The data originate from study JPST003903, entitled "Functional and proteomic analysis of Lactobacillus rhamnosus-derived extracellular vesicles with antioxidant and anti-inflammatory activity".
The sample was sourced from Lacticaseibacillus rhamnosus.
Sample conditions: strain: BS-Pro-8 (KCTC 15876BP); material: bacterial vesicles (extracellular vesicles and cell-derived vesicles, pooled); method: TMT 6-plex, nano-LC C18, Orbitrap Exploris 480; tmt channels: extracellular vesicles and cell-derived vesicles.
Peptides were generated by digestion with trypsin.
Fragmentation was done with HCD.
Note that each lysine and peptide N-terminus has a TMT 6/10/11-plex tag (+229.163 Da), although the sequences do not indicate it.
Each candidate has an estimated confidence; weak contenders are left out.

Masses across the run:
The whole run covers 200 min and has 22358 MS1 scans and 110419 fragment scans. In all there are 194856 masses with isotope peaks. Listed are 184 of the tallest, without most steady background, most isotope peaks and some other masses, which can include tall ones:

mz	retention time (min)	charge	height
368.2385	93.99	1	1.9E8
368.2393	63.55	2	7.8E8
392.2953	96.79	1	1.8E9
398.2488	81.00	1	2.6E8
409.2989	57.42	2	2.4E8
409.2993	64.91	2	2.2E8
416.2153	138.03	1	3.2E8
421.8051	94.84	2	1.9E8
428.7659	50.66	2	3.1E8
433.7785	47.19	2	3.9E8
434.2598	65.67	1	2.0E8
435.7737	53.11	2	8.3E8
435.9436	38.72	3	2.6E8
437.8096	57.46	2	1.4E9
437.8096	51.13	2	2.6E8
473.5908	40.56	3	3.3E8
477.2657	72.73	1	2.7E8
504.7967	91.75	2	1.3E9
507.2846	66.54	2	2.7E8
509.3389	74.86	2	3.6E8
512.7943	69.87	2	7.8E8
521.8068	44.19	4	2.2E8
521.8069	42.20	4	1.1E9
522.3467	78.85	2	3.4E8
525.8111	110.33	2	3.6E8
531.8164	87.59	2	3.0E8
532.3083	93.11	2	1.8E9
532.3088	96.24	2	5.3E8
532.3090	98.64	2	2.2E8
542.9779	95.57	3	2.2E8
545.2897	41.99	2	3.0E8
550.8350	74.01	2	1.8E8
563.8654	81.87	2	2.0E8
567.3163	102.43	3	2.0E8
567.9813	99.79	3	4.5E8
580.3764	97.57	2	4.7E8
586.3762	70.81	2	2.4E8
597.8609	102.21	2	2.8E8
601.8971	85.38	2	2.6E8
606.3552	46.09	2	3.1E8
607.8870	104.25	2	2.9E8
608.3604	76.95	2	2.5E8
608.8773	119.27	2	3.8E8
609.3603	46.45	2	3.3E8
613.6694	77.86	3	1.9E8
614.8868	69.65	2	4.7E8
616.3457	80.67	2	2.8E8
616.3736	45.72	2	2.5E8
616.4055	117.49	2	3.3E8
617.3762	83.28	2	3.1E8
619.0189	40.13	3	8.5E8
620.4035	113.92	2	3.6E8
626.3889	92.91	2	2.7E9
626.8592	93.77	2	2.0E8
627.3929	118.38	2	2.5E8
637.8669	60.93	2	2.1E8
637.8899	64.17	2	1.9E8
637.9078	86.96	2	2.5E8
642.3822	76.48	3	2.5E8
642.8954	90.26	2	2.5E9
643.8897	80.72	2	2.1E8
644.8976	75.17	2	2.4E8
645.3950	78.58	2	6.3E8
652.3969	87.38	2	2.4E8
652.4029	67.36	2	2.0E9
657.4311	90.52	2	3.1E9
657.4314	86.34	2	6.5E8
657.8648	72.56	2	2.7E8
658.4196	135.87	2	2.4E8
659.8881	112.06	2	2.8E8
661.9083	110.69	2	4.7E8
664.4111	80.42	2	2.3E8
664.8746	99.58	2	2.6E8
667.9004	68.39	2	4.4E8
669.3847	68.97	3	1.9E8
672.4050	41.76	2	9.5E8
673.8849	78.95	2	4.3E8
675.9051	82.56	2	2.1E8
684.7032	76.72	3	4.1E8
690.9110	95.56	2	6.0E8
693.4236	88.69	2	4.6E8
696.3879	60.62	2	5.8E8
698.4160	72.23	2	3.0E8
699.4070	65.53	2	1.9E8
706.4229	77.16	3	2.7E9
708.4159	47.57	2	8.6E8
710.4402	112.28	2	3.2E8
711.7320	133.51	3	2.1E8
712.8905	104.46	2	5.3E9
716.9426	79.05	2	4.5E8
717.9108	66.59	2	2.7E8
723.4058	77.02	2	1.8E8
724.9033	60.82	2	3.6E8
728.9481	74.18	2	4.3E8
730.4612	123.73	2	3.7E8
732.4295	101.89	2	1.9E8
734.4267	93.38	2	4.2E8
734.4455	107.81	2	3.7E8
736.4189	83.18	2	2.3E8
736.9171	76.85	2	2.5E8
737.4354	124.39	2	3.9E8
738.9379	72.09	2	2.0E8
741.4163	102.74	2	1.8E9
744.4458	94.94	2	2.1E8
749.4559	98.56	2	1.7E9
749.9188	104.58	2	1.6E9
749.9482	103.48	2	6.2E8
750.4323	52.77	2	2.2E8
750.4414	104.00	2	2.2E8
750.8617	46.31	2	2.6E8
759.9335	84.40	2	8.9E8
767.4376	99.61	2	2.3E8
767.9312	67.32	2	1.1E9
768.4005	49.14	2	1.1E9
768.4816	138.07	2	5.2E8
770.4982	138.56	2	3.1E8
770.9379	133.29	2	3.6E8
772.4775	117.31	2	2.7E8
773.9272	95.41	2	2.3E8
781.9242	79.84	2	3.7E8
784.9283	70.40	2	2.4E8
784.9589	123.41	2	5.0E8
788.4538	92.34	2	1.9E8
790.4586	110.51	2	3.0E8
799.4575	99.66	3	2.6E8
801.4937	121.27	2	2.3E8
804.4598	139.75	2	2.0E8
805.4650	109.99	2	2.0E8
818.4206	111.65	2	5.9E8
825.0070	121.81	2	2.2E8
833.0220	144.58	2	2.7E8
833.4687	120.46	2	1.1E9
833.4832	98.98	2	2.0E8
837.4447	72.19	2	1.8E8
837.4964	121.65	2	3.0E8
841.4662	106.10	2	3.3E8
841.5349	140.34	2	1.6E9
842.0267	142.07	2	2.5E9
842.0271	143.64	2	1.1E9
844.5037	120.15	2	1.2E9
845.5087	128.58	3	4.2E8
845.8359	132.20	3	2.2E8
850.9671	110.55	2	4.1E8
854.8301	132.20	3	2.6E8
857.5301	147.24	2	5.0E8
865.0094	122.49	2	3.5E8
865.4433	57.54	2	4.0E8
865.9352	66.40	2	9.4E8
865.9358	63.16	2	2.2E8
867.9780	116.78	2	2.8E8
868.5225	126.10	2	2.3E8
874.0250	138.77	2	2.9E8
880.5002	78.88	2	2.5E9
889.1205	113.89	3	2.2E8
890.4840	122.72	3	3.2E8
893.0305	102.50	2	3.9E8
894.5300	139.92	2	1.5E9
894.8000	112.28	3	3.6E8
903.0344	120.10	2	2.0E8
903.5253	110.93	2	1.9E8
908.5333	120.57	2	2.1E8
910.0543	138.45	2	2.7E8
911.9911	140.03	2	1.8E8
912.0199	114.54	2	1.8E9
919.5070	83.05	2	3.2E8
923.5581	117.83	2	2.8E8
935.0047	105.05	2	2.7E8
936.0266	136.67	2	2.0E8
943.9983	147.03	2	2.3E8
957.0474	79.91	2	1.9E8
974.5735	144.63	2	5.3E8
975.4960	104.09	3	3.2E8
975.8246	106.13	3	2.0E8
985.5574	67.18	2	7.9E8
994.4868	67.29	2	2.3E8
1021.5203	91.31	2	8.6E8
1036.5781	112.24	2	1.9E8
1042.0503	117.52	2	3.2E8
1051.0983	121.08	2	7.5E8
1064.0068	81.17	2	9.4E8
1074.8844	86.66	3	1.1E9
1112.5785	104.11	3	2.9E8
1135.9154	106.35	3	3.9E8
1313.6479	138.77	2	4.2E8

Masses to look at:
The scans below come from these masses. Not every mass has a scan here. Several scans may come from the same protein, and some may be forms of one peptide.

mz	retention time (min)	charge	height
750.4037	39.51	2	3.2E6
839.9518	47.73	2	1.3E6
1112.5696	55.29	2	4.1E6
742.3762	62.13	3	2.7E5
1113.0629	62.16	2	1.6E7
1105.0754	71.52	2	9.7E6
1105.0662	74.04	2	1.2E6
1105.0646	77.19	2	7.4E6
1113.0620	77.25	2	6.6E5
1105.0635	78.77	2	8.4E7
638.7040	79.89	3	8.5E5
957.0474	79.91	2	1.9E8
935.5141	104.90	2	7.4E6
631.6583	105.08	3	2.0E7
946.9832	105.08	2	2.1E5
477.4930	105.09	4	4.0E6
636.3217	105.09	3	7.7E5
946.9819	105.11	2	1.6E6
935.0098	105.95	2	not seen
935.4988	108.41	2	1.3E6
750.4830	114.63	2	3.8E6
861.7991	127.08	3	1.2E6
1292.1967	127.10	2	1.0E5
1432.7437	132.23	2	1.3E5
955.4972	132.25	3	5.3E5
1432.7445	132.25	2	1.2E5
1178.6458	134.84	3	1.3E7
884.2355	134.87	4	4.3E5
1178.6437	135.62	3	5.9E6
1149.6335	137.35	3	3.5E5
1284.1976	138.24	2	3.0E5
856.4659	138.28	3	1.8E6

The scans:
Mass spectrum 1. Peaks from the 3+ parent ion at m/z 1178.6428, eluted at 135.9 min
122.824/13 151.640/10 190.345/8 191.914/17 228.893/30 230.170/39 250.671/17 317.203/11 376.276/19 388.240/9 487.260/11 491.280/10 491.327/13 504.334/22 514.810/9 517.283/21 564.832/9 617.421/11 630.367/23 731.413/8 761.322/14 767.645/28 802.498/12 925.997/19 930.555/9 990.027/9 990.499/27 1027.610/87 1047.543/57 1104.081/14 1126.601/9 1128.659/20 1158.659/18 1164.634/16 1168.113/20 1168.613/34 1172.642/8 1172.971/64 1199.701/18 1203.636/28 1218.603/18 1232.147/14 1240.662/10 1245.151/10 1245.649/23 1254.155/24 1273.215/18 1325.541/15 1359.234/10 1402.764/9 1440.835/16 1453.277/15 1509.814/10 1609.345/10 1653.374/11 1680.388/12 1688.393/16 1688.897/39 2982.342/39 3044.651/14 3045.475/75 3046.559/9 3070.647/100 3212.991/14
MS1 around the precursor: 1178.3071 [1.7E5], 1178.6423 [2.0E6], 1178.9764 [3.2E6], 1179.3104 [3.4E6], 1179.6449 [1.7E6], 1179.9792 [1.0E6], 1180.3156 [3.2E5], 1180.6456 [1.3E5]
Labelled peaks: 376.276: y1 +K, 504.334: y2 +Q, 617.421: y3 +L, 802.498: y5 +NA, 930.555: y7 +GA, 1027.610: y8 +P, 1128.659: y9 +T, 564.832: y9 2+, 1199.701: y10 +A, 1440.835: y12 +LQ, 1158.659: y17 2+, 1609.345: y26 2+, 317.203: b1 +S, 388.240: b2 +A, 517.283: b3 +E, 630.367: b4 +I, 731.413: b5 +T, 990.499: b8 +SGD, 1218.603: b10 +LD, 925.997: b13 2+ +QFK, 990.027: b14 2+ +Q, 1047.543: b15 2+ +D, 1104.081: b16 2+ +L, 1168.113: b17 2+ +Q, 1203.636: b18 2+ +A, 1254.155: b19 2+ +T, 1245.151: b19-H2O 2+, 1245.649: b19-NH3 2+, 1172.642: parent-H2O 3+, 1172.971: parent-NH3 3+, 230.170: intact tag, 1168.613: b17 2+ M+1
Best match: SAEITSGDLDQFKQDLQATPGANALQK 99%

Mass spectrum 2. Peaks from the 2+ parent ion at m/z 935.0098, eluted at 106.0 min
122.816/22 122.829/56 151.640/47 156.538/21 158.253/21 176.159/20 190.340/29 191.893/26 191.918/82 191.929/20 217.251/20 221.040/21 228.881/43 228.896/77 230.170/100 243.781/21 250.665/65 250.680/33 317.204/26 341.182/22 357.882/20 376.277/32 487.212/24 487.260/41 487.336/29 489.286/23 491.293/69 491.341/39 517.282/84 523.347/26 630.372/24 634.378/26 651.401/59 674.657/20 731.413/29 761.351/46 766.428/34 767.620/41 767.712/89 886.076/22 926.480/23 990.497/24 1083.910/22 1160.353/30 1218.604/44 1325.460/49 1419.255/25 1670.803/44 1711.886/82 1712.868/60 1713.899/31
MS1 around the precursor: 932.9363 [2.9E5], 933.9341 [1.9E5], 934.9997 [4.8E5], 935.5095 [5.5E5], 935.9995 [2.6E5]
Compared with scan 1, the neutral mass is about 1664.90 Da lighter. The peaks in common include that scan's b1, b3, b4, b5, b8, b10 and y1.
Labelled peaks: 376.277: y1 +K, 523.347: y2 +F, 651.401: y3 +Q, 766.428: y4 +D, 317.204: b1 +S, 517.282: b3 +AE, 630.372: b4 +I, 731.413: b5 +T, 990.497: b8 +SGD, 1218.604: b10 +LD, 634.378: y3-NH3, 489.286: a3, 926.480: parent-NH3 2+, 230.170: intact tag
Best match: SAEITSGDLDQFK 99%

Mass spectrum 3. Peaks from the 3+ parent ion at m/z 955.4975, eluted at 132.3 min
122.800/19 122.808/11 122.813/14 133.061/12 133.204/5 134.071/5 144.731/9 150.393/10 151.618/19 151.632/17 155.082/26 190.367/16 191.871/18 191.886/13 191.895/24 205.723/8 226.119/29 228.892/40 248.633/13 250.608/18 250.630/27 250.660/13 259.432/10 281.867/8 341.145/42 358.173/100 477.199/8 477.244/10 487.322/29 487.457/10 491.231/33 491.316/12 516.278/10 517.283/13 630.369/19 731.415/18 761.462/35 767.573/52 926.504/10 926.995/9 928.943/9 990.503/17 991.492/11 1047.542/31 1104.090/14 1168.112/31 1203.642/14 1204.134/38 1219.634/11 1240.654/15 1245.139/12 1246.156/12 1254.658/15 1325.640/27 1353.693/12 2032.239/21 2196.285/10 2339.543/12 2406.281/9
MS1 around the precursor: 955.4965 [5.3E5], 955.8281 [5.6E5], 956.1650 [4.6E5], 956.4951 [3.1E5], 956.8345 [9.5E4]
Relative to scan 1, the neutral mass is about 669.44 Da lighter. Shared peaks include scan 1's b3, b4, b5, b8, b15 2+, b16 2+, b17 2+ and b18 2+. Shifted by that mass: scan 1's y5 to 133.061 (y1 here), y8 to 358.173 (y4 here).
Labelled peaks: 133.061: y1 +N, 358.173: y4 +PGA, 517.283: b3 +SAE, 630.369: b4 +I, 731.415: b5 +T, 990.503: b8 +SGD, 1047.542: b15 2+, 1104.090: b16 2+ +L, 1168.112: b17 2+ +Q, 2406.281: b18 +A, 1203.642: b18 2+, 341.145: y4-NH3, 1245.139: b19-H2O 2+, 226.119: PGA internal, 1204.134: b18 2+ M+1
Best match: SAEITSGDLDQFKQDLQATPGAN 90%

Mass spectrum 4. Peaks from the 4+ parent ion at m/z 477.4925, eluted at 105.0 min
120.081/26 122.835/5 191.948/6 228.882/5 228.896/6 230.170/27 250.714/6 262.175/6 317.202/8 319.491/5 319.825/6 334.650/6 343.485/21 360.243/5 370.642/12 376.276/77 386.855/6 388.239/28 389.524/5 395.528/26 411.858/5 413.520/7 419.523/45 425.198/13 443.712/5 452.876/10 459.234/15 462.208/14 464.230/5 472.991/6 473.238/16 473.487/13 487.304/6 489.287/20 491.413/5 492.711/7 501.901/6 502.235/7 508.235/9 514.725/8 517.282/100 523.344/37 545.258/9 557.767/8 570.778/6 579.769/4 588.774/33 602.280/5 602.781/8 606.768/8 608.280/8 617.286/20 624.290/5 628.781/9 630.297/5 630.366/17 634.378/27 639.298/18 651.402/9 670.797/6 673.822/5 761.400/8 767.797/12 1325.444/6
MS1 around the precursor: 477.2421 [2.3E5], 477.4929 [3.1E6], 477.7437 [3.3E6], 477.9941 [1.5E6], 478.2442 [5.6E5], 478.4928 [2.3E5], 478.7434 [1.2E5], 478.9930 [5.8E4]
Compared with scan 2, the neutral mass is about 37.94 Da heavier. The peaks in common include scan 2's b1, b3, b4, y1, y2 and y3.
Labelled peaks: 376.276: y1 +K, 523.344: y2 +F, 262.175: y2 2+, 651.402: y3 +Q, 459.234: y5 2+ +LD(+37.95), 545.258: y7 2+ +GD, 588.774: y8 2+ +S, 639.298: y9 2+ +T, 317.202: b1 +S, 388.239: b2 +A, 517.282: b3 +E, 630.366: b4 +I, 634.378: y3-NH3, 508.235: y6-NH3 2+, 579.769: y8-H2O 2+, 630.297: y9-H2O 2+, 360.243: a2, 489.287: a3, 472.991: parent-H2O 4+, 473.238: parent-NH3 4+, 120.081: imm(F), 230.170: intact tag, 473.487: parent-NH3 4+ M+1
Best match: SAEITSGDLDQFK, carrying a calcium ion in place of two protons (+37.947 Da) at an undetermined site 90%

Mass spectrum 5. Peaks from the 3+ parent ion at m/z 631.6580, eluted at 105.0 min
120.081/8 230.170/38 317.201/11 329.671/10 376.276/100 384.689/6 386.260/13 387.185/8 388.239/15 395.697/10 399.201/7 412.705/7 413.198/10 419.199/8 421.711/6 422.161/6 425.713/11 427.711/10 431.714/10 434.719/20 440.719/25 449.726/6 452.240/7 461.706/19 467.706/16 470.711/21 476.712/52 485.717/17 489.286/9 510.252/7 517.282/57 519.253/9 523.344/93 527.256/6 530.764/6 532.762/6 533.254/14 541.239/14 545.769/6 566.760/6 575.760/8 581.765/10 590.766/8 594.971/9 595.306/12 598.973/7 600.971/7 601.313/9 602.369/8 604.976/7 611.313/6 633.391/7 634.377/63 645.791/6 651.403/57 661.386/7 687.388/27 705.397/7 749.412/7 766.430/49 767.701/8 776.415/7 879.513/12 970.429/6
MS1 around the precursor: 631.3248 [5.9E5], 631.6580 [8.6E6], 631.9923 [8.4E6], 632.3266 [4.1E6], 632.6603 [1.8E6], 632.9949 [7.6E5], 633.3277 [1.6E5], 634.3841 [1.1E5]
Against scan 2, the neutral mass is about 23.95 Da heavier. Recurring here: scan 2's b1, b3, y1, y2 and y3.
Labelled peaks: 376.276: y1 +K, 523.344: y2 +F, 651.403: y3 +Q, 395.697: y4 2+ +D(+23.96), 452.240: y5 2+ +L, 317.201: b1 +S, 388.239: b2 +A, 517.282: b3 +E, 633.391: y3-H2O, 634.377: y3-NH3, 387.185: y4-NH3 2+, 489.286: a3, 120.081: imm(F), 230.170: intact tag
Best match: SAEITSGDLDQFK + an aluminium ion in place of three protons (+23.958 Da) (site open) 90%

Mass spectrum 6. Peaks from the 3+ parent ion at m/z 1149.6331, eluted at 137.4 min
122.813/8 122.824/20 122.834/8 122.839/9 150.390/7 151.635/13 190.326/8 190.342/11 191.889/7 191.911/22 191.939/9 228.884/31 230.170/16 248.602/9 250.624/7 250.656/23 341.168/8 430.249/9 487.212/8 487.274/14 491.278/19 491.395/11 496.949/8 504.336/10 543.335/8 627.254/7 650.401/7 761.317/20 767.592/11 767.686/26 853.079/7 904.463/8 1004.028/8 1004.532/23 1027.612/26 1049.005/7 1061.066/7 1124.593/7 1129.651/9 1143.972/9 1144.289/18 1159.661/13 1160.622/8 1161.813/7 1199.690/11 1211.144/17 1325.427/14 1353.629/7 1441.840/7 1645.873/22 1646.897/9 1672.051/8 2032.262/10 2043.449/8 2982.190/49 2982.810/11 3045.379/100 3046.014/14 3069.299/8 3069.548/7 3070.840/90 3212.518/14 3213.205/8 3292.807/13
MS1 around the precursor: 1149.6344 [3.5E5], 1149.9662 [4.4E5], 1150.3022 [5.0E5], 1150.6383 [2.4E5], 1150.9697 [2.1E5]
Relative to scan 1, this peptide measures about 87.03 Da lighter. The peaks in common include that scan's y2, y8 and y10. Moved by the same mass, divided by the ion's charge: scan 1's b3 to 430.249 (b2 here), b4 to 543.335 (b3 here), b15 2+ to 1004.028 (b14 2+ here), b17 2+ to 1124.593 (b16 2+ here).
Labelled peaks: 504.336: y2 +QK, 1027.612: y8, 1199.690: y10 +AT, 430.249: b2 +AE, 543.335: b3 +I, 1004.028: b14 2+, 1124.593: b16 2+ +LQ, 1143.972: parent-NH3 3+, 230.170: intact tag
Best match: AEITSGDLDQFKQDLQATPGANALQK 60%

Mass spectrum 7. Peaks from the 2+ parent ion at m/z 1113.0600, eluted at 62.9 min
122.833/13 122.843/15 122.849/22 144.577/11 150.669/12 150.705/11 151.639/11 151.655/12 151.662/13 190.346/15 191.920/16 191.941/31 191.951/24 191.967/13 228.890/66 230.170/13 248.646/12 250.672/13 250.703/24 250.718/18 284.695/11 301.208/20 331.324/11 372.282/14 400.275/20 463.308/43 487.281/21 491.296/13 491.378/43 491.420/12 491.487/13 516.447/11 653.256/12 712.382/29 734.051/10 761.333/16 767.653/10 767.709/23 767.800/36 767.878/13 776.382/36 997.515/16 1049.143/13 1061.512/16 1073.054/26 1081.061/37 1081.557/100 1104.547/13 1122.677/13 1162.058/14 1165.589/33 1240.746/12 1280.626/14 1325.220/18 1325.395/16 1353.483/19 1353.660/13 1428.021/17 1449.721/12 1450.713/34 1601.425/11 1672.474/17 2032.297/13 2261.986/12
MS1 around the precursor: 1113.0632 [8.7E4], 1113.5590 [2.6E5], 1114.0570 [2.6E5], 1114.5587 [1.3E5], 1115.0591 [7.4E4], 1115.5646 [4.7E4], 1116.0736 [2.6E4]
Labelled peaks: 463.308: y2 +SK, 1165.589: y9, 301.208: b1 +A, 400.275: b2 +V, 776.382: b5 +M(+15.99)NN(+0.98), 712.382: b5-CH4SO, 372.282: a2, 1081.061: parent-CH4SO 2+, 1104.547: parent-NH3 2+, 230.170: intact tag
Best match: AVM(+15.99)NN(+0.98)GINATAENTDSK 35%

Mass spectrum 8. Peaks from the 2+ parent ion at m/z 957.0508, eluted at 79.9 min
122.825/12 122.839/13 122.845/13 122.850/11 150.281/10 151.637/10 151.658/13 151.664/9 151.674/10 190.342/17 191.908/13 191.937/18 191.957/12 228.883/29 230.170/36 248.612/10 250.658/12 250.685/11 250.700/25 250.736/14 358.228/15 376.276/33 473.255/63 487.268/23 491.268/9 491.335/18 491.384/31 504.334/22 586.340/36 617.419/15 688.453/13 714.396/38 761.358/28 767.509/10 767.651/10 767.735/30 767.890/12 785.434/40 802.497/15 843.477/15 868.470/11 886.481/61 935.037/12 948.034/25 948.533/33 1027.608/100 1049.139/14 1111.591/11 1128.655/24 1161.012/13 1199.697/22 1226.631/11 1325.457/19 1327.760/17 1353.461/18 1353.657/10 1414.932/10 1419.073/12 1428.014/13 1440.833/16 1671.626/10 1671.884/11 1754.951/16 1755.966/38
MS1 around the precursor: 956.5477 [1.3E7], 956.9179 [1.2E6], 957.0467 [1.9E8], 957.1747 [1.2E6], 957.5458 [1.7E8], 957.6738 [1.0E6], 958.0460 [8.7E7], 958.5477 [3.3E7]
Compared with scan 1, this peptide measures about 1620.82 Da lighter. The peaks in common include that scan's y1, y2, y3, y5, y8, y9, y10 and y12.
Labelled peaks: 376.276: y1 +K, 504.334: y2 +Q, 617.419: y3 +L, 688.453: y4 +A, 802.497: y5 +N, 1027.608: y8 +PGA, 1128.655: y9 +T, 1199.697: y10 +A, 1327.760: y11 +Q, 1440.833: y12 +L, 358.228: b1 +Q, 473.255: b2 +D, 586.340: b3 +L, 714.396: b4 +Q, 785.434: b5 +A, 886.481: b6 +T, 1111.591: b9 +PGA, 868.470: b6-H2O, 948.034: parent-H2O 2+, 948.533: parent-NH3 2+, 230.170: intact tag
Best match: QDLQATPGANALQK 99%

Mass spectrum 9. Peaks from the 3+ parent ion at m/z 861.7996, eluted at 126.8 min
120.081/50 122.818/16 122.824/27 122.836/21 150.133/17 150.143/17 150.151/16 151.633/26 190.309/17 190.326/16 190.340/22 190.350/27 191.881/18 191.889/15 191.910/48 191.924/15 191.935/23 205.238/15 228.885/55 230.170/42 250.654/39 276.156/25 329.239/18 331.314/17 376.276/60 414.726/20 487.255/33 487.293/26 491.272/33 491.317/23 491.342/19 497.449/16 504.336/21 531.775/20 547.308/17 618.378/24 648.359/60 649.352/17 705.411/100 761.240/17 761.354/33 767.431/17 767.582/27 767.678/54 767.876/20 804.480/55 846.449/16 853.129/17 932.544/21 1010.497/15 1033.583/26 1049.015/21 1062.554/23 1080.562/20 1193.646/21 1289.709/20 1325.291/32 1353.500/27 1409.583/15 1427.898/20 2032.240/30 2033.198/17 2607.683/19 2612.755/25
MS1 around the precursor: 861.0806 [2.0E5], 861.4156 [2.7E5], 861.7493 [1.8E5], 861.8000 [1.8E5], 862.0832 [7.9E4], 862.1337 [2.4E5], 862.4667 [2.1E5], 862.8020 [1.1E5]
Labelled peaks: 376.276: y1 +K, 504.336: y2 +Q, 618.378: y3 +N, 705.411: y4 +S, 804.480: y5 +V, 932.544: y7 +GA, 1033.583: y8 +T, 329.239: b1 +V, 547.308: b3 +AM(+15.99), 648.359: b4 +T, 1080.562: b8, 1193.646: b9 +I, 1062.554: b8-H2O, 120.081: imm(F), 230.170: intact tag
Best match: VAM(+15.99)TPTFSIELDTGAVSNQK 99%

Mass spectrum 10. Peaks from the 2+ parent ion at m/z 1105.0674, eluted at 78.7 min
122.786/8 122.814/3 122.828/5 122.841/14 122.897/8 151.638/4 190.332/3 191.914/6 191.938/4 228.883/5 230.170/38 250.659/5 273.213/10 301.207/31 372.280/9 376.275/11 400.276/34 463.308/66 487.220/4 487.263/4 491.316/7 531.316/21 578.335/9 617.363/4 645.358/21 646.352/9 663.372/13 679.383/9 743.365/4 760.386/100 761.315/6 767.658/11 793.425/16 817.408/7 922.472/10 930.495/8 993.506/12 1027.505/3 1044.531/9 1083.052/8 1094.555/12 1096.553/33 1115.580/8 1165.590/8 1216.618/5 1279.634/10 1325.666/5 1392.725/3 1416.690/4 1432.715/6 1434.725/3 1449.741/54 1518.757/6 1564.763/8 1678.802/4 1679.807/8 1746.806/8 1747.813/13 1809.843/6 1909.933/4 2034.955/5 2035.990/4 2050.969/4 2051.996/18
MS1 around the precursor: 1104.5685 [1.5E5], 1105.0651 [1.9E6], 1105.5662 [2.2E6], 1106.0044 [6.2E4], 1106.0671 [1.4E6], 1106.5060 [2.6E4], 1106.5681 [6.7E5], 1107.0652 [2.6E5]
Labelled peaks: 376.275: y1 +K, 463.308: y2 +S, 578.335: y3 +D, 679.383: y4 +T, 793.425: y5 +N, 922.472: y6 +E, 993.506: y7 +A, 1094.555: y8 +T, 1165.590: y9 +A, 1279.634: y10 +N, 1392.725: y11 +I, 1449.741: y12 +G, 1564.763: y13 +N(+0.98), 1678.802: y14 +N, 1809.843: y15 +M, 301.207: b1 +A, 400.276: b2 +V, 531.316: b3 +M, 645.358: b4 +N, 760.386: b5 +N(+0.98), 817.408: b6 +G, 930.495: b7 +I, 1044.531: b8 +N, 1115.580: b9 +A, 1216.618: b10 +T, 1416.690: b12 +AE, 1746.806: b15 +NTD, 1432.715: y12-NH3, 743.365: b5-NH3, 1027.505: b8-NH3, 273.213: a1, 372.280: a2, 617.363: a4, 1096.553: parent-NH3 2+, 230.170: intact tag, 1747.813: b15 M+1
Best match: AVMNN(+0.98)GINATAENTDSK 99%

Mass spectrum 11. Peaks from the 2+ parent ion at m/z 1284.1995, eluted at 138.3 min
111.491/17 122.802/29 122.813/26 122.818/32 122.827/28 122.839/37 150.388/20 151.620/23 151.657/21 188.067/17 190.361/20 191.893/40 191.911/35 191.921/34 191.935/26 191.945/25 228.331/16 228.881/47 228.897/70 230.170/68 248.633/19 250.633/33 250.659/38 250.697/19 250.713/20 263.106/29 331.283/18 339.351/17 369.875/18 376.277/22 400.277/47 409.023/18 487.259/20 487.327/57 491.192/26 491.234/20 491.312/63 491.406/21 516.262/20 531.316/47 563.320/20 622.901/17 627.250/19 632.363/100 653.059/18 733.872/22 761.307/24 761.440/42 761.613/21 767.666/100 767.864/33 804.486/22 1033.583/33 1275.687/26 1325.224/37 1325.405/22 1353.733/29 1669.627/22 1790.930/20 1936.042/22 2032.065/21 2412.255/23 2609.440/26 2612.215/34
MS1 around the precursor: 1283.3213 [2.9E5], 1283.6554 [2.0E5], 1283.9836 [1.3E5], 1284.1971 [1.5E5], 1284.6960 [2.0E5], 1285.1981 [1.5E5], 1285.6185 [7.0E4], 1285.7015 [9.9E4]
Compared with scan 9, this peptide measures about 15.99 Da lighter. The peaks in common include that scan's y1, y5 and y8. Moved by the same mass: scan 9's b3 to 531.316, b4 to 632.363.
Labelled peaks: 376.277: y1 +K, 804.486: y5, 1033.583: y8 +TGA, 1936.042: y16, 400.277: b2 +VA, 531.316: b3 +M, 632.363: b4 +T, 1275.687: parent-NH3 2+, 230.170: intact tag
Best match: VAMTPTFSIELDTGAVSNQK 90%

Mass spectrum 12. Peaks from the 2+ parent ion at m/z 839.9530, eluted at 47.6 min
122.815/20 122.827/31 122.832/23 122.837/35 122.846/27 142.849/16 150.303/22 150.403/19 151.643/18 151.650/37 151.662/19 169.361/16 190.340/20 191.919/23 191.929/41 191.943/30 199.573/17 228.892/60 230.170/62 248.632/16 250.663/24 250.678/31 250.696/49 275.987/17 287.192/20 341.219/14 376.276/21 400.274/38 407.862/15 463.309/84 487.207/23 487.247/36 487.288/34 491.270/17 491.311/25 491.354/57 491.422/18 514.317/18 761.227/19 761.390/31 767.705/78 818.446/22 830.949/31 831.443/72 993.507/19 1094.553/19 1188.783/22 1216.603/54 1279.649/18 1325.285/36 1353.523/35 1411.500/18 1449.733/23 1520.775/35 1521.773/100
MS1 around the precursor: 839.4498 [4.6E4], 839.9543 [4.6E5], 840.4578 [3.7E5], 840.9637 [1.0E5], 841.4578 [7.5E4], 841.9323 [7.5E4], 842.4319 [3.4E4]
Compared with scan 10, this peptide measures about 530.23 Da lighter. Shared peaks include scan 10's y1, y2, y7 and y8. Moved by the same mass: scan 10's b7 to 400.274 (b2 here), b15 to 1216.603 (b10 here).
Labelled peaks: 376.276: y1 +K, 463.309: y2 +S, 993.507: y7, 1094.553: y8 +T, 287.192: b1 +G, 400.274: b2 +I, 514.317: b3 +N, 1216.603: b10, 830.949: parent-H2O 2+, 831.443: parent-NH3 2+, 230.170: intact tag
Best match: GINATAENTDSK 99%

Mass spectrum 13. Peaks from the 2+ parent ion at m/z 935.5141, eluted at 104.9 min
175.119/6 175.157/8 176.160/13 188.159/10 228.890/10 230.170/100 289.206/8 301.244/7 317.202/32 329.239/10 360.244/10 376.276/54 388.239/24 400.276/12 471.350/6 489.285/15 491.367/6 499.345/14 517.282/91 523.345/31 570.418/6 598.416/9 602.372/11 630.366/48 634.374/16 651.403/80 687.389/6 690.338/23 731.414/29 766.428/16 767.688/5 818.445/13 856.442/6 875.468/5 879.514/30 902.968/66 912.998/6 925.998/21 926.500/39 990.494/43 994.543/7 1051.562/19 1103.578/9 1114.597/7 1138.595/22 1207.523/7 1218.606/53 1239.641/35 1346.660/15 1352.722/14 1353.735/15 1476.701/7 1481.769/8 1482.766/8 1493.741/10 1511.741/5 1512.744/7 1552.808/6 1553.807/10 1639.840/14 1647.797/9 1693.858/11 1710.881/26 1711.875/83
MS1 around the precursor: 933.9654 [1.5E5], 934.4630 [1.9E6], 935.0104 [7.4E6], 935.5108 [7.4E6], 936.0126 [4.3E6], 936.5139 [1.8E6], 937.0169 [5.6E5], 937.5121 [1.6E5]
Labelled peaks: 376.276: y1 +K, 523.345: y2 +F, 651.403: y3 +Q, 766.428: y4 +D, 879.514: y5 +L, 994.543: y6 +D, 1051.562: y7 +G, 1138.595: y8 +S, 1239.641: y9 +T, 1352.722: y10 +I, 1481.769: y11 +E, 1552.808: y12 +A, 317.202: b1 +S, 388.239: b2 +A, 517.282: b3 +E, 630.366: b4 +I, 731.414: b5 +T, 818.445: b6 +S, 875.468: b7 +G, 990.494: b8 +D, 1103.578: b9 +L, 1218.606: b10 +D, 1346.660: b11 +Q, 1493.741: b12 +F, 634.374: y3-NH3, 1476.701: b12-NH3, 289.206: a1, 360.244: a2, 489.285: a3, 602.372: a4, 925.998: parent-H2O 2+, 230.170: intact tag, 926.500: parent-H2O 2+ M+1, 1353.735: y10 M+1, 1482.766: y11 M+1, 1553.807: y12 M+1
Best match: SAEITSGDLDQFK via the M+1 peak 90%

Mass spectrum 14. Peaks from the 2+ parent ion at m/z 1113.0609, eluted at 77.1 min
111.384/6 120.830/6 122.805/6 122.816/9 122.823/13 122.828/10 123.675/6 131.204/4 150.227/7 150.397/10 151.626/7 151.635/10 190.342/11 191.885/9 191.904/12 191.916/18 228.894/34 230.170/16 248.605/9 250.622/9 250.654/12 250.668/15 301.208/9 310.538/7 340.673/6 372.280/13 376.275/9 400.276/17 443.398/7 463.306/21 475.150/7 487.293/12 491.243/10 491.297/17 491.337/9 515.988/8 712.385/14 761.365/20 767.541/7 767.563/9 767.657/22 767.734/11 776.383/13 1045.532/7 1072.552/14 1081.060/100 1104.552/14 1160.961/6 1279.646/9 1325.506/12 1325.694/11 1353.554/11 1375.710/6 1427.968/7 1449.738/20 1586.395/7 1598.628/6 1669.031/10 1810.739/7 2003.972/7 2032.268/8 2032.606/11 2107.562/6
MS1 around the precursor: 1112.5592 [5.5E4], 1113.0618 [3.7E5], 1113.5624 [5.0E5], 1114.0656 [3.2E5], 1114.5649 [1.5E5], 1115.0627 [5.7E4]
Against scan 10, this peptide measures about 15.99 Da heavier. Shared peaks include that scan's b1, b2, y1, y2, y10 and y12. Shifted by that mass: scan 10's b5 to 776.383.
Labelled peaks: 376.275: y1 +K, 463.306: y2 +S, 1279.646: y10, 1449.738: y12 +GI, 301.208: b1 +A, 400.276: b2 +V, 776.383: b5 +M(+15.99)NN(+0.98), 1375.710: y11-NH3, 712.385: b5-CH4SO, 372.280: a2, 1081.060: parent-CH4SO 2+, 1104.552: parent-NH3 2+, 230.170: intact tag
Best match: AVM(+15.99)NN(+0.98)GINATAENTDSK 60%

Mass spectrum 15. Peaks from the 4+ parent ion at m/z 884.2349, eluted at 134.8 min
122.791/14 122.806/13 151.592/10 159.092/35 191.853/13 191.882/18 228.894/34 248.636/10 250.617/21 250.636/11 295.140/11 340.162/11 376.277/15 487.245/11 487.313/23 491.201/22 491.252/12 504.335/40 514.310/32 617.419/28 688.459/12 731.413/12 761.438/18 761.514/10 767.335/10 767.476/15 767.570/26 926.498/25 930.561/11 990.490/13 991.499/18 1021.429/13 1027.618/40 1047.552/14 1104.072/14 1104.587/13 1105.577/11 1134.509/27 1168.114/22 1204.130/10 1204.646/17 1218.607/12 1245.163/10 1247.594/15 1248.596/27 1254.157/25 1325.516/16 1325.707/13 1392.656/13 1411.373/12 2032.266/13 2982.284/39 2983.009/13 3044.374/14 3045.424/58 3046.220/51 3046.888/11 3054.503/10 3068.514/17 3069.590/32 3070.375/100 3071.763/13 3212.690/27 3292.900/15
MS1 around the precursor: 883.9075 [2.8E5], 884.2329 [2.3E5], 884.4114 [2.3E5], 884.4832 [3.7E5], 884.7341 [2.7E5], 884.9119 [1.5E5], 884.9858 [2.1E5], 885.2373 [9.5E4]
Same neutral mass as scan 1, in a different charge state. The peaks in common include scan 1's b16 2+, b17 2+, b19 2+, y1, y2, y3, y7 and y8.
Labelled peaks: 376.277: y1 +K, 504.335: y2 +Q, 617.419: y3 +L, 688.459: y4 +A, 930.561: y7 +GAN, 1027.618: y8 +P, 514.310: y8 2+, 731.413: b5, 990.490: b8 +SGD, 1218.607: b10 +LD, 1047.552: b15 2+, 1104.072: b16 2+ +L, 1168.114: b17 2+ +Q, 1254.157: b19 2+ +AT, 487.313: y2-NH3, 1245.163: b19-H2O 2+, 340.162: PGAN internal
Best match: SAEITSGDLDQFKQDLQATPGANALQK 90%

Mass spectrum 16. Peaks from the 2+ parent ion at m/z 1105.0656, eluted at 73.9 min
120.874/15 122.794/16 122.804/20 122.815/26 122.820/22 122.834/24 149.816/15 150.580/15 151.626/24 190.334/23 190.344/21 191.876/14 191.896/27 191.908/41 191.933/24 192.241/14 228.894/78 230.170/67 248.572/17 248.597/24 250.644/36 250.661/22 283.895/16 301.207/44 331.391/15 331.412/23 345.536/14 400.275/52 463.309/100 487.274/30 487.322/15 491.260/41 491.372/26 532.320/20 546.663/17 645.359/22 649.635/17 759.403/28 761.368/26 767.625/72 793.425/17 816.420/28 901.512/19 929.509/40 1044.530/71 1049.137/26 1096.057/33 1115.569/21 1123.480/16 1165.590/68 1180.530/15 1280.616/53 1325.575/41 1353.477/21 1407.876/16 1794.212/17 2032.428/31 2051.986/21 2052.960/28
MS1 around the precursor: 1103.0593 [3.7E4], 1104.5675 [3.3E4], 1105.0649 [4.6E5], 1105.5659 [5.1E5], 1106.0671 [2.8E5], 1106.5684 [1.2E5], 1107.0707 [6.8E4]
Same precursor as scan 10, but 5 min earlier. A modification may sit on another residue here, which would move the fragments between the two sites. Shared peaks include that scan's b1, b2, b4, b8, b9, y2, y5 and y9.
Labelled peaks: 463.309: y2 +SK, 793.425: y5 +NTD, 1165.590: y9, 1280.616: y10 +N(+0.98), 301.207: b1 +A, 400.275: b2 +V, 645.359: b4 +MN, 759.403: b5 +N, 816.420: b6 +G, 929.509: b7 +I, 1044.530: b8 +N(+0.98), 1115.569: b9 +A, 901.512: a7, 1096.057: parent-H2O 2+, 230.170: intact tag
Best match: AVMNNGIN(+0.98)ATAENTDSK 99%

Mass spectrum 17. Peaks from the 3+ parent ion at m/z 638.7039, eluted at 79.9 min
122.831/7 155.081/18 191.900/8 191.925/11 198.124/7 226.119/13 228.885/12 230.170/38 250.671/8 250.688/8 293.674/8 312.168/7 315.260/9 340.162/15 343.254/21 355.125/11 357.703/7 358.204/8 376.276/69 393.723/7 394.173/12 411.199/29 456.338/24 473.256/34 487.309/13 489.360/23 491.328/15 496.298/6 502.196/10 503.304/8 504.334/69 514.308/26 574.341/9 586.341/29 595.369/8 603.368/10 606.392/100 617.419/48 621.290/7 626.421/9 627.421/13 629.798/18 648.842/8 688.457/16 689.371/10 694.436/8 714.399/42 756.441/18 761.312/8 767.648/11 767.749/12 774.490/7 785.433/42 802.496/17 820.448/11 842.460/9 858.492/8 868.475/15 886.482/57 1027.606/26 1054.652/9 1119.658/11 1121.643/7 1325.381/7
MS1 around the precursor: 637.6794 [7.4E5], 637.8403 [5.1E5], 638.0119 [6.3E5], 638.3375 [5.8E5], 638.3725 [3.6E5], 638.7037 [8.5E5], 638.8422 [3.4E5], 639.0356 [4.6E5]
Labelled peaks: 376.276: y1 +K, 504.334: y2 +Q, 617.419: y3 +L, 688.457: y4 +A, 802.496: y5 +N, 1027.606: y8 +PGA, 514.308: y8 2+, 473.256: b2 +QD, 586.341: b3 +L, 714.399: b4 +Q, 785.433: b5 +A, 886.482: b6 +T, 487.309: y2-NH3, 868.475: b6-H2O, 858.492: a6, 155.081: PG internal, 226.119: PGA internal, 340.162: PGAN internal, 411.199: PGANA internal, 230.170: intact tag
Best match: QDLQATPGANALQK via the M+1 peak 99%

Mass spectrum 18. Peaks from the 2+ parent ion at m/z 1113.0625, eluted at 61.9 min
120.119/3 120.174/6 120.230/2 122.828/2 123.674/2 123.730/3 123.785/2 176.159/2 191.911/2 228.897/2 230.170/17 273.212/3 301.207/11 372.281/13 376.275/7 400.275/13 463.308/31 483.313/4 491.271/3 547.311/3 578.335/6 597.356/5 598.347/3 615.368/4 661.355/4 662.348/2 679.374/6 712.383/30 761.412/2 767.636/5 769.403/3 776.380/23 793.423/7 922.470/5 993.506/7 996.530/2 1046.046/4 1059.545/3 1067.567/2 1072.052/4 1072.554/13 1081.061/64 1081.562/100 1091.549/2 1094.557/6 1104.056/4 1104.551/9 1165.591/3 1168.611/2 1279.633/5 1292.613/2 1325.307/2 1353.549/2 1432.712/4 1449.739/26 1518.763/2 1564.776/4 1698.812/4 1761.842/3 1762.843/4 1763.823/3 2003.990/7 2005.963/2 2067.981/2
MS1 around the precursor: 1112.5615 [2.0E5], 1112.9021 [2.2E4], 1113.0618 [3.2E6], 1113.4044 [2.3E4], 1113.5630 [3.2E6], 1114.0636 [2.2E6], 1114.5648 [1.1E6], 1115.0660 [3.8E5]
Relative to scan 10, the neutral mass is about 15.99 Da heavier. Shared peaks include that scan's y5, y6, y7, y8, y9, y10, y12 and y13. Moved by the same mass: that scan's b3 to 547.311, b4 to 661.355, b5 to 776.380.
Labelled peaks: 376.275: y1 +K, 463.308: y2 +S, 578.335: y3 +D, 793.423: y5 +NT, 922.470: y6 +E, 993.506: y7 +A, 1094.557: y8 +T, 1165.591: y9 +A, 1279.633: y10 +N, 1449.739: y12 +GI, 1564.776: y13 +N(+0.98), 301.207: b1 +A, 400.275: b2 +V, 547.311: b3 +M(+15.99), 661.355: b4 +N, 776.380: b5 +N(+0.98), 1761.842: y15-CH4SO, 483.313: b3-CH4SO, 597.356: b4-CH4SO, 712.383: b5-CH4SO, 769.403: b6-CH4SO, 996.530: b8-CH4SO, 1067.567: b9-CH4SO, 1168.611: b10-CH4SO, 1698.812: b15-CH4SO, 273.212: a1, 372.281: a2, 1081.061: parent-CH4SO 2+, 1104.056: parent-H2O 2+, 1104.551: parent-NH3 2+, 230.170: intact tag, 1081.562: parent-CH4SO 2+ M+1, 1762.843: y15-CH4SO M+1
Best match: AVM(+15.99)NN(+0.98)GINATAENTDSK 99%

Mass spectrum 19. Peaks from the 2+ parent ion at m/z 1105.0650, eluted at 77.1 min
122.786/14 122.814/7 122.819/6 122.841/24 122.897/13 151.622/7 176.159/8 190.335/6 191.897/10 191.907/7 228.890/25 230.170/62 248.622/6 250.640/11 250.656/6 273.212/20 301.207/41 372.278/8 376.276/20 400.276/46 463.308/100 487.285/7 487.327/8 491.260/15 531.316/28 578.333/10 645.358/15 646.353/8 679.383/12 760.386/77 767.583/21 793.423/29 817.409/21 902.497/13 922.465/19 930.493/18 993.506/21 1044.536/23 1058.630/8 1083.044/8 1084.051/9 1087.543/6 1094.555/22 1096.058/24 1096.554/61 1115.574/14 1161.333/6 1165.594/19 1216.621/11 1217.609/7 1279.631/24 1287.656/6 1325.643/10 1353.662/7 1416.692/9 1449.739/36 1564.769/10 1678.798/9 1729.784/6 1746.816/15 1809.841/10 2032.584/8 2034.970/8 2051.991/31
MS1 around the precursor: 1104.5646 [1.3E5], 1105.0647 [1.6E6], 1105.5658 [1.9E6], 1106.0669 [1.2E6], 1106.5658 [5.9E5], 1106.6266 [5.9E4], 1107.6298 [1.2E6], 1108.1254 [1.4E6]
The same precursor as scan 16, but 3 min later. A modification may sit on another residue here, which would move the fragments between the two sites. Shared peaks include that scan's b1, b2, b4, b8, b9, y2, y5 and y9.
Labelled peaks: 376.276: y1 +K, 463.308: y2 +S, 578.333: y3 +D, 679.383: y4 +T, 793.423: y5 +N, 922.465: y6 +E, 993.506: y7 +A, 1094.555: y8 +T, 1165.594: y9 +A, 1279.631: y10 +N, 1449.739: y12 +GI, 1564.769: y13 +N(+0.98), 1678.798: y14 +N, 1809.841: y15 +M, 301.207: b1 +A, 400.276: b2 +V, 531.316: b3 +M, 645.358: b4 +N, 760.386: b5 +N(+0.98), 817.409: b6 +G, 930.493: b7 +I, 1044.536: b8 +N, 1115.574: b9 +A, 1216.621: b10 +T, 1287.656: b11 +A, 1416.692: b12 +E, 1746.816: b15 +NTD, 1729.784: b15-NH3, 273.212: a1, 372.278: a2, 902.497: a7, 1096.058: parent-H2O 2+, 1096.554: parent-NH3 2+, 230.170: intact tag
Best match: AVMNN(+0.98)GINATAENTDSK 99%

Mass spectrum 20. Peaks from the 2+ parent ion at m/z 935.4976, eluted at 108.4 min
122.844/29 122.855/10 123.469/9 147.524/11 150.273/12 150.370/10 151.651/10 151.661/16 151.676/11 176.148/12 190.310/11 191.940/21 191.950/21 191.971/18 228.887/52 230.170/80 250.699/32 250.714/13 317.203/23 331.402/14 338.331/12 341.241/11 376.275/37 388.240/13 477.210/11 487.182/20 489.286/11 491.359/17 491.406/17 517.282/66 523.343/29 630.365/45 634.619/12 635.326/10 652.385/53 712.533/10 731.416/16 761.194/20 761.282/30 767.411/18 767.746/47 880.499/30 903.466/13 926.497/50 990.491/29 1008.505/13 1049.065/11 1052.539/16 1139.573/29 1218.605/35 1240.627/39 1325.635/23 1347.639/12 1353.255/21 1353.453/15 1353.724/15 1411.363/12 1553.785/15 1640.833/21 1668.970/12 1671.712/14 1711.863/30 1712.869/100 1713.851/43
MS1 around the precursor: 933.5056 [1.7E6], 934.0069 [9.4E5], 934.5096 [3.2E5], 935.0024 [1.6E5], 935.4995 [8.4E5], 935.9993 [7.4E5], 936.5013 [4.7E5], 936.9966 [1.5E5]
Against scan 2, the neutral mass is about 0.98 Da heavier. The peaks in common include that scan's b1, b3, b4, b5, b8, b10, y1 and y2. Shifted by that mass: that scan's y3 to 652.385, y4 to 767.411.
Labelled peaks: 376.275: y1 +K, 523.343: y2 +F, 652.385: y3 +Q(+0.98), 767.411: y4 +D, 880.499: y5 +L, 1052.539: y7 +GD, 1139.573: y8 +S, 1240.627: y9 +T, 1353.724: y10 +I, 1553.785: y12 +AE, 317.203: b1 +S, 388.240: b2 +A, 517.282: b3 +E, 630.365: b4 +I, 731.416: b5 +T, 990.491: b8 +SGD, 1218.605: b10 +LD, 1347.639: b11 +Q(+0.98), 489.286: a3, 926.497: parent-H2O 2+, 230.170: intact tag
Best match: SAEITSGDLDQ(+0.98)FK 99%

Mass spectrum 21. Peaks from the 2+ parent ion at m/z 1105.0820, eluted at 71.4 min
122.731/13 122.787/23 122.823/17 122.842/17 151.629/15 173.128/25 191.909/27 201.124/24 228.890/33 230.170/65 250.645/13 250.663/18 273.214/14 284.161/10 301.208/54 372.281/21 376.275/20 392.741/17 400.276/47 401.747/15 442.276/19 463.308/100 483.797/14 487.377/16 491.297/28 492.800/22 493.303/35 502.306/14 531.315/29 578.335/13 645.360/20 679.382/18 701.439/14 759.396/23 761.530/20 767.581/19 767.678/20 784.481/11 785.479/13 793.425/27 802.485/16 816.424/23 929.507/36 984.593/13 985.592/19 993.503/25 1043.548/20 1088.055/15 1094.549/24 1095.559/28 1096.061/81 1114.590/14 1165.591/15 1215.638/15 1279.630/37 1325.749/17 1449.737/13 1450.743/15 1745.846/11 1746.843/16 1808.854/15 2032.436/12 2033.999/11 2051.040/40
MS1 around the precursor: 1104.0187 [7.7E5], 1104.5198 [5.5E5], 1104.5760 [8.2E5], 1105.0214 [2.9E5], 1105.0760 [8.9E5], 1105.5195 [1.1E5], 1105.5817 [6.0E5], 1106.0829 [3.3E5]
Labelled peaks: 376.275: y1 +K, 463.308: y2 +S, 578.335: y3 +D, 679.382: y4 +T, 793.425: y5 +N, 993.503: y7 +AE, 1094.549: y8 +T, 1165.591: y9 +A, 1279.630: y10 +N, 1449.737: y12 +GI, 1808.854: y15 +MNN, 301.208: b1 +A, 400.276: b2 +V, 531.315: b3 +M, 645.360: b4 +N, 759.396: b5 +N, 816.424: b6 +G, 929.507: b7 +I, 1043.548: b8 +N, 1114.590: b9 +A, 1215.638: b10 +T, 1745.846: b15, 273.214: a1, 372.281: a2, 1095.559: parent-H2O 2+, 1096.061: parent-NH3 2+, 230.170: intact tag, 1450.743: y12 M+1, 1746.843: b15 M+1
Best match: AVMNNGINATAENTDSK via the M+1 peak 90%

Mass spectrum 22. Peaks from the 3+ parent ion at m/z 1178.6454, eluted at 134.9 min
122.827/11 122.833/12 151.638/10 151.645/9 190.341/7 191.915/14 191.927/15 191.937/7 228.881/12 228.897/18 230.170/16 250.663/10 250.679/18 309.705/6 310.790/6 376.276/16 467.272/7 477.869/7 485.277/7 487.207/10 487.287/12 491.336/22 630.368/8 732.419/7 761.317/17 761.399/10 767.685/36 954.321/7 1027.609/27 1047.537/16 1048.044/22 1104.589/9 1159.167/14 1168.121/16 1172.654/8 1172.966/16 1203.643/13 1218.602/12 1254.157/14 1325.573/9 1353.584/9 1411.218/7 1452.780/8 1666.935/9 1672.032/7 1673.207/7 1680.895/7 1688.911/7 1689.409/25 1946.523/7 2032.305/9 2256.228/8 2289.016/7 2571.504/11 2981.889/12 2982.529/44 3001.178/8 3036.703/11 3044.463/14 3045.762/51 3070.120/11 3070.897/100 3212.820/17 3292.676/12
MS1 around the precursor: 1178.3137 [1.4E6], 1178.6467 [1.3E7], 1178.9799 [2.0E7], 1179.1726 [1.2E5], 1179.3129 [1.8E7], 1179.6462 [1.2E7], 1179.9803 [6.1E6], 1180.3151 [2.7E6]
The same neutral mass as scan 15, at another charge and at about the same time. Shared peaks include that scan's b10, b15 2+, b17 2+, b19 2+, y1 and y8.
Labelled peaks: 376.276: y1 +K, 1027.609: y8, 1452.780: y23 2+, 630.368: b4, 1218.602: b10, 1047.537: b15 2+, 1168.121: b17 2+ +LQ, 1203.643: b18 2+ +A, 1254.157: b19 2+ +T, 1172.654: parent-H2O 3+, 1172.966: parent-NH3 3+, 230.170: intact tag, 1048.044: b15 2+ M+1
Best match: SAEITSGDLDQFKQDLQATPGANALQK 90%

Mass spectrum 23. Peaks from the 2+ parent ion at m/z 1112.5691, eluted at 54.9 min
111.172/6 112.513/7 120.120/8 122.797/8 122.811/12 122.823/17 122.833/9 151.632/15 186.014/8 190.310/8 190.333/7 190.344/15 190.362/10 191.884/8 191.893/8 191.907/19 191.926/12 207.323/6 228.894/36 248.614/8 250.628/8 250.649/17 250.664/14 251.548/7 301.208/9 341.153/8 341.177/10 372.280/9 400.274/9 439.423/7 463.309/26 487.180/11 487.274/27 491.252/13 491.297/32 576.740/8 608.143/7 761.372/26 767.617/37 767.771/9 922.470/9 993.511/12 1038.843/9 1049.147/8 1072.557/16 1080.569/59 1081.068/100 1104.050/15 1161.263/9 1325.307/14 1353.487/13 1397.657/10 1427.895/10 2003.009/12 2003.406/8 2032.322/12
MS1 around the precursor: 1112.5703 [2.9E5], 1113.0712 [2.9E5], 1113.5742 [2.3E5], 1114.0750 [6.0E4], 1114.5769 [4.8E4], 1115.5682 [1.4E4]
Compared with scan 18, the neutral mass is about 0.99 Da lighter. Shared peaks include scan 18's b1, b2, y2, y6 and y7.
Labelled peaks: 463.309: y2 +SK, 922.470: y6, 993.511: y7 +A, 301.208: b1 +A, 400.274: b2 +V, 372.280: a2, 1080.569: parent-CH4SO 2+, 1104.050: parent-NH3 2+, 1081.068: parent-CH4SO 2+ M+1
Best match: AVM(+15.99)NNGINATAENTDSK 65%

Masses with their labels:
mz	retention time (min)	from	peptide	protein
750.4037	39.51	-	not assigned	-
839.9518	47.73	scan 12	GINATAENTDSK	Aminopeptidase (A0AAP8IZ23)
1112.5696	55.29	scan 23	AVM(+15.99)NNGINATAENTDSK (uncertain)	Aminopeptidase (A0AAP8IZ23), if the peptide is right
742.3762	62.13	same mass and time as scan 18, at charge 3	AVM(+15.99)NN(+0.98)GINATAENTDSK	Aminopeptidase (A0AAP8IZ23)
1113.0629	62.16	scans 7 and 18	AVM(+15.99)NN(+0.98)GINATAENTDSK	Aminopeptidase (A0AAP8IZ23)
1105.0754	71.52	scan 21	AVMNNGINATAENTDSK via the M+1 peak	Aminopeptidase (A0AAP8IZ23)
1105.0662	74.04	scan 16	AVMNNGIN(+0.98)ATAENTDSK	Aminopeptidase (A0AAP8IZ23)
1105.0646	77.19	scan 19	AVMNN(+0.98)GINATAENTDSK	Aminopeptidase (A0AAP8IZ23)
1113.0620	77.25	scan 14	AVM(+15.99)NN(+0.98)GINATAENTDSK (uncertain)	Aminopeptidase (A0AAP8IZ23), if the peptide is right
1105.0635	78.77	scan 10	AVMNN(+0.98)GINATAENTDSK	Aminopeptidase (A0AAP8IZ23)
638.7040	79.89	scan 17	QDLQATPGANALQK via the M+1 peak	Aminopeptidase (A0AAP8IZ23)
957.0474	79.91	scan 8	QDLQATPGANALQK	Aminopeptidase (A0AAP8IZ23)
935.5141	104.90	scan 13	SAEITSGDLDQFK via the M+1 peak	Aminopeptidase (A0AAP8IZ23)
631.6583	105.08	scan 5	SAEITSGDLDQFK and an aluminium ion in place of three protons (+23.958 Da), position not fixed by the fragments	Aminopeptidase (A0AAP8IZ23)
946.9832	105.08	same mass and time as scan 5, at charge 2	SAEITSGDLDQFK with an aluminium ion in place of three protons (+23.958 Da); the site is not settled	Aminopeptidase (A0AAP8IZ23)
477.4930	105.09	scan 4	SAEITSGDLDQFK plus a calcium ion in place of two protons (+37.947 Da), site not determined	Aminopeptidase (A0AAP8IZ23)
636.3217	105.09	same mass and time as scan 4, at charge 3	SAEITSGDLDQFK with a calcium ion in place of two protons (+37.947 Da); the site is not settled	Aminopeptidase (A0AAP8IZ23)
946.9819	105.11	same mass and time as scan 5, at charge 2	SAEITSGDLDQFK with an aluminium ion in place of three protons (+23.958 Da); the site is not settled	Aminopeptidase (A0AAP8IZ23)
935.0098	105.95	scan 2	SAEITSGDLDQFK	Aminopeptidase (A0AAP8IZ23)
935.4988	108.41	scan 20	SAEITSGDLDQ(+0.98)FK	Aminopeptidase (A0AAP8IZ23)
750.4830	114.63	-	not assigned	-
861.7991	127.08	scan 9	VAM(+15.99)TPTFSIELDTGAVSNQK	Aminopeptidase (A0AAP8IZ23)
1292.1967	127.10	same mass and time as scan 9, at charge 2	VAM(+15.99)TPTFSIELDTGAVSNQK	Aminopeptidase (A0AAP8IZ23)
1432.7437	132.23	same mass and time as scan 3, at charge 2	SAEITSGDLDQFKQDLQATPGAN	Aminopeptidase (A0AAP8IZ23)
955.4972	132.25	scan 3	SAEITSGDLDQFKQDLQATPGAN	Aminopeptidase (A0AAP8IZ23)
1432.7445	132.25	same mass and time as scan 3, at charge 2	SAEITSGDLDQFKQDLQATPGAN	Aminopeptidase (A0AAP8IZ23)
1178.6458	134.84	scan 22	SAEITSGDLDQFKQDLQATPGANALQK	Aminopeptidase (A0AAP8IZ23)
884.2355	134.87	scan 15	SAEITSGDLDQFKQDLQATPGANALQK	Aminopeptidase (A0AAP8IZ23)
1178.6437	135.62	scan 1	SAEITSGDLDQFKQDLQATPGANALQK	Aminopeptidase (A0AAP8IZ23)
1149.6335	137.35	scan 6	AEITSGDLDQFKQDLQATPGANALQK (uncertain)	Aminopeptidase (A0AAP8IZ23), if the peptide is right
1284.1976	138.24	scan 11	VAMTPTFSIELDTGAVSNQK	Aminopeptidase (A0AAP8IZ23)
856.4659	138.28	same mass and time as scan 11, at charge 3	VAMTPTFSIELDTGAVSNQK	Aminopeptidase (A0AAP8IZ23)

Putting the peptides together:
- Scans 1, 2, 3, 4, 5, 8, 9, 10, 11, 12, 13, 15, 16, 17, 18, 19, 20, 21 and 22: 7 peptides of Aminopeptidase (CYJ91_13175, A0AAP8IZ23). These scans cover residues 2-65 of its 448 residues. Scans 6, 7, 14 and 23 may belong here too.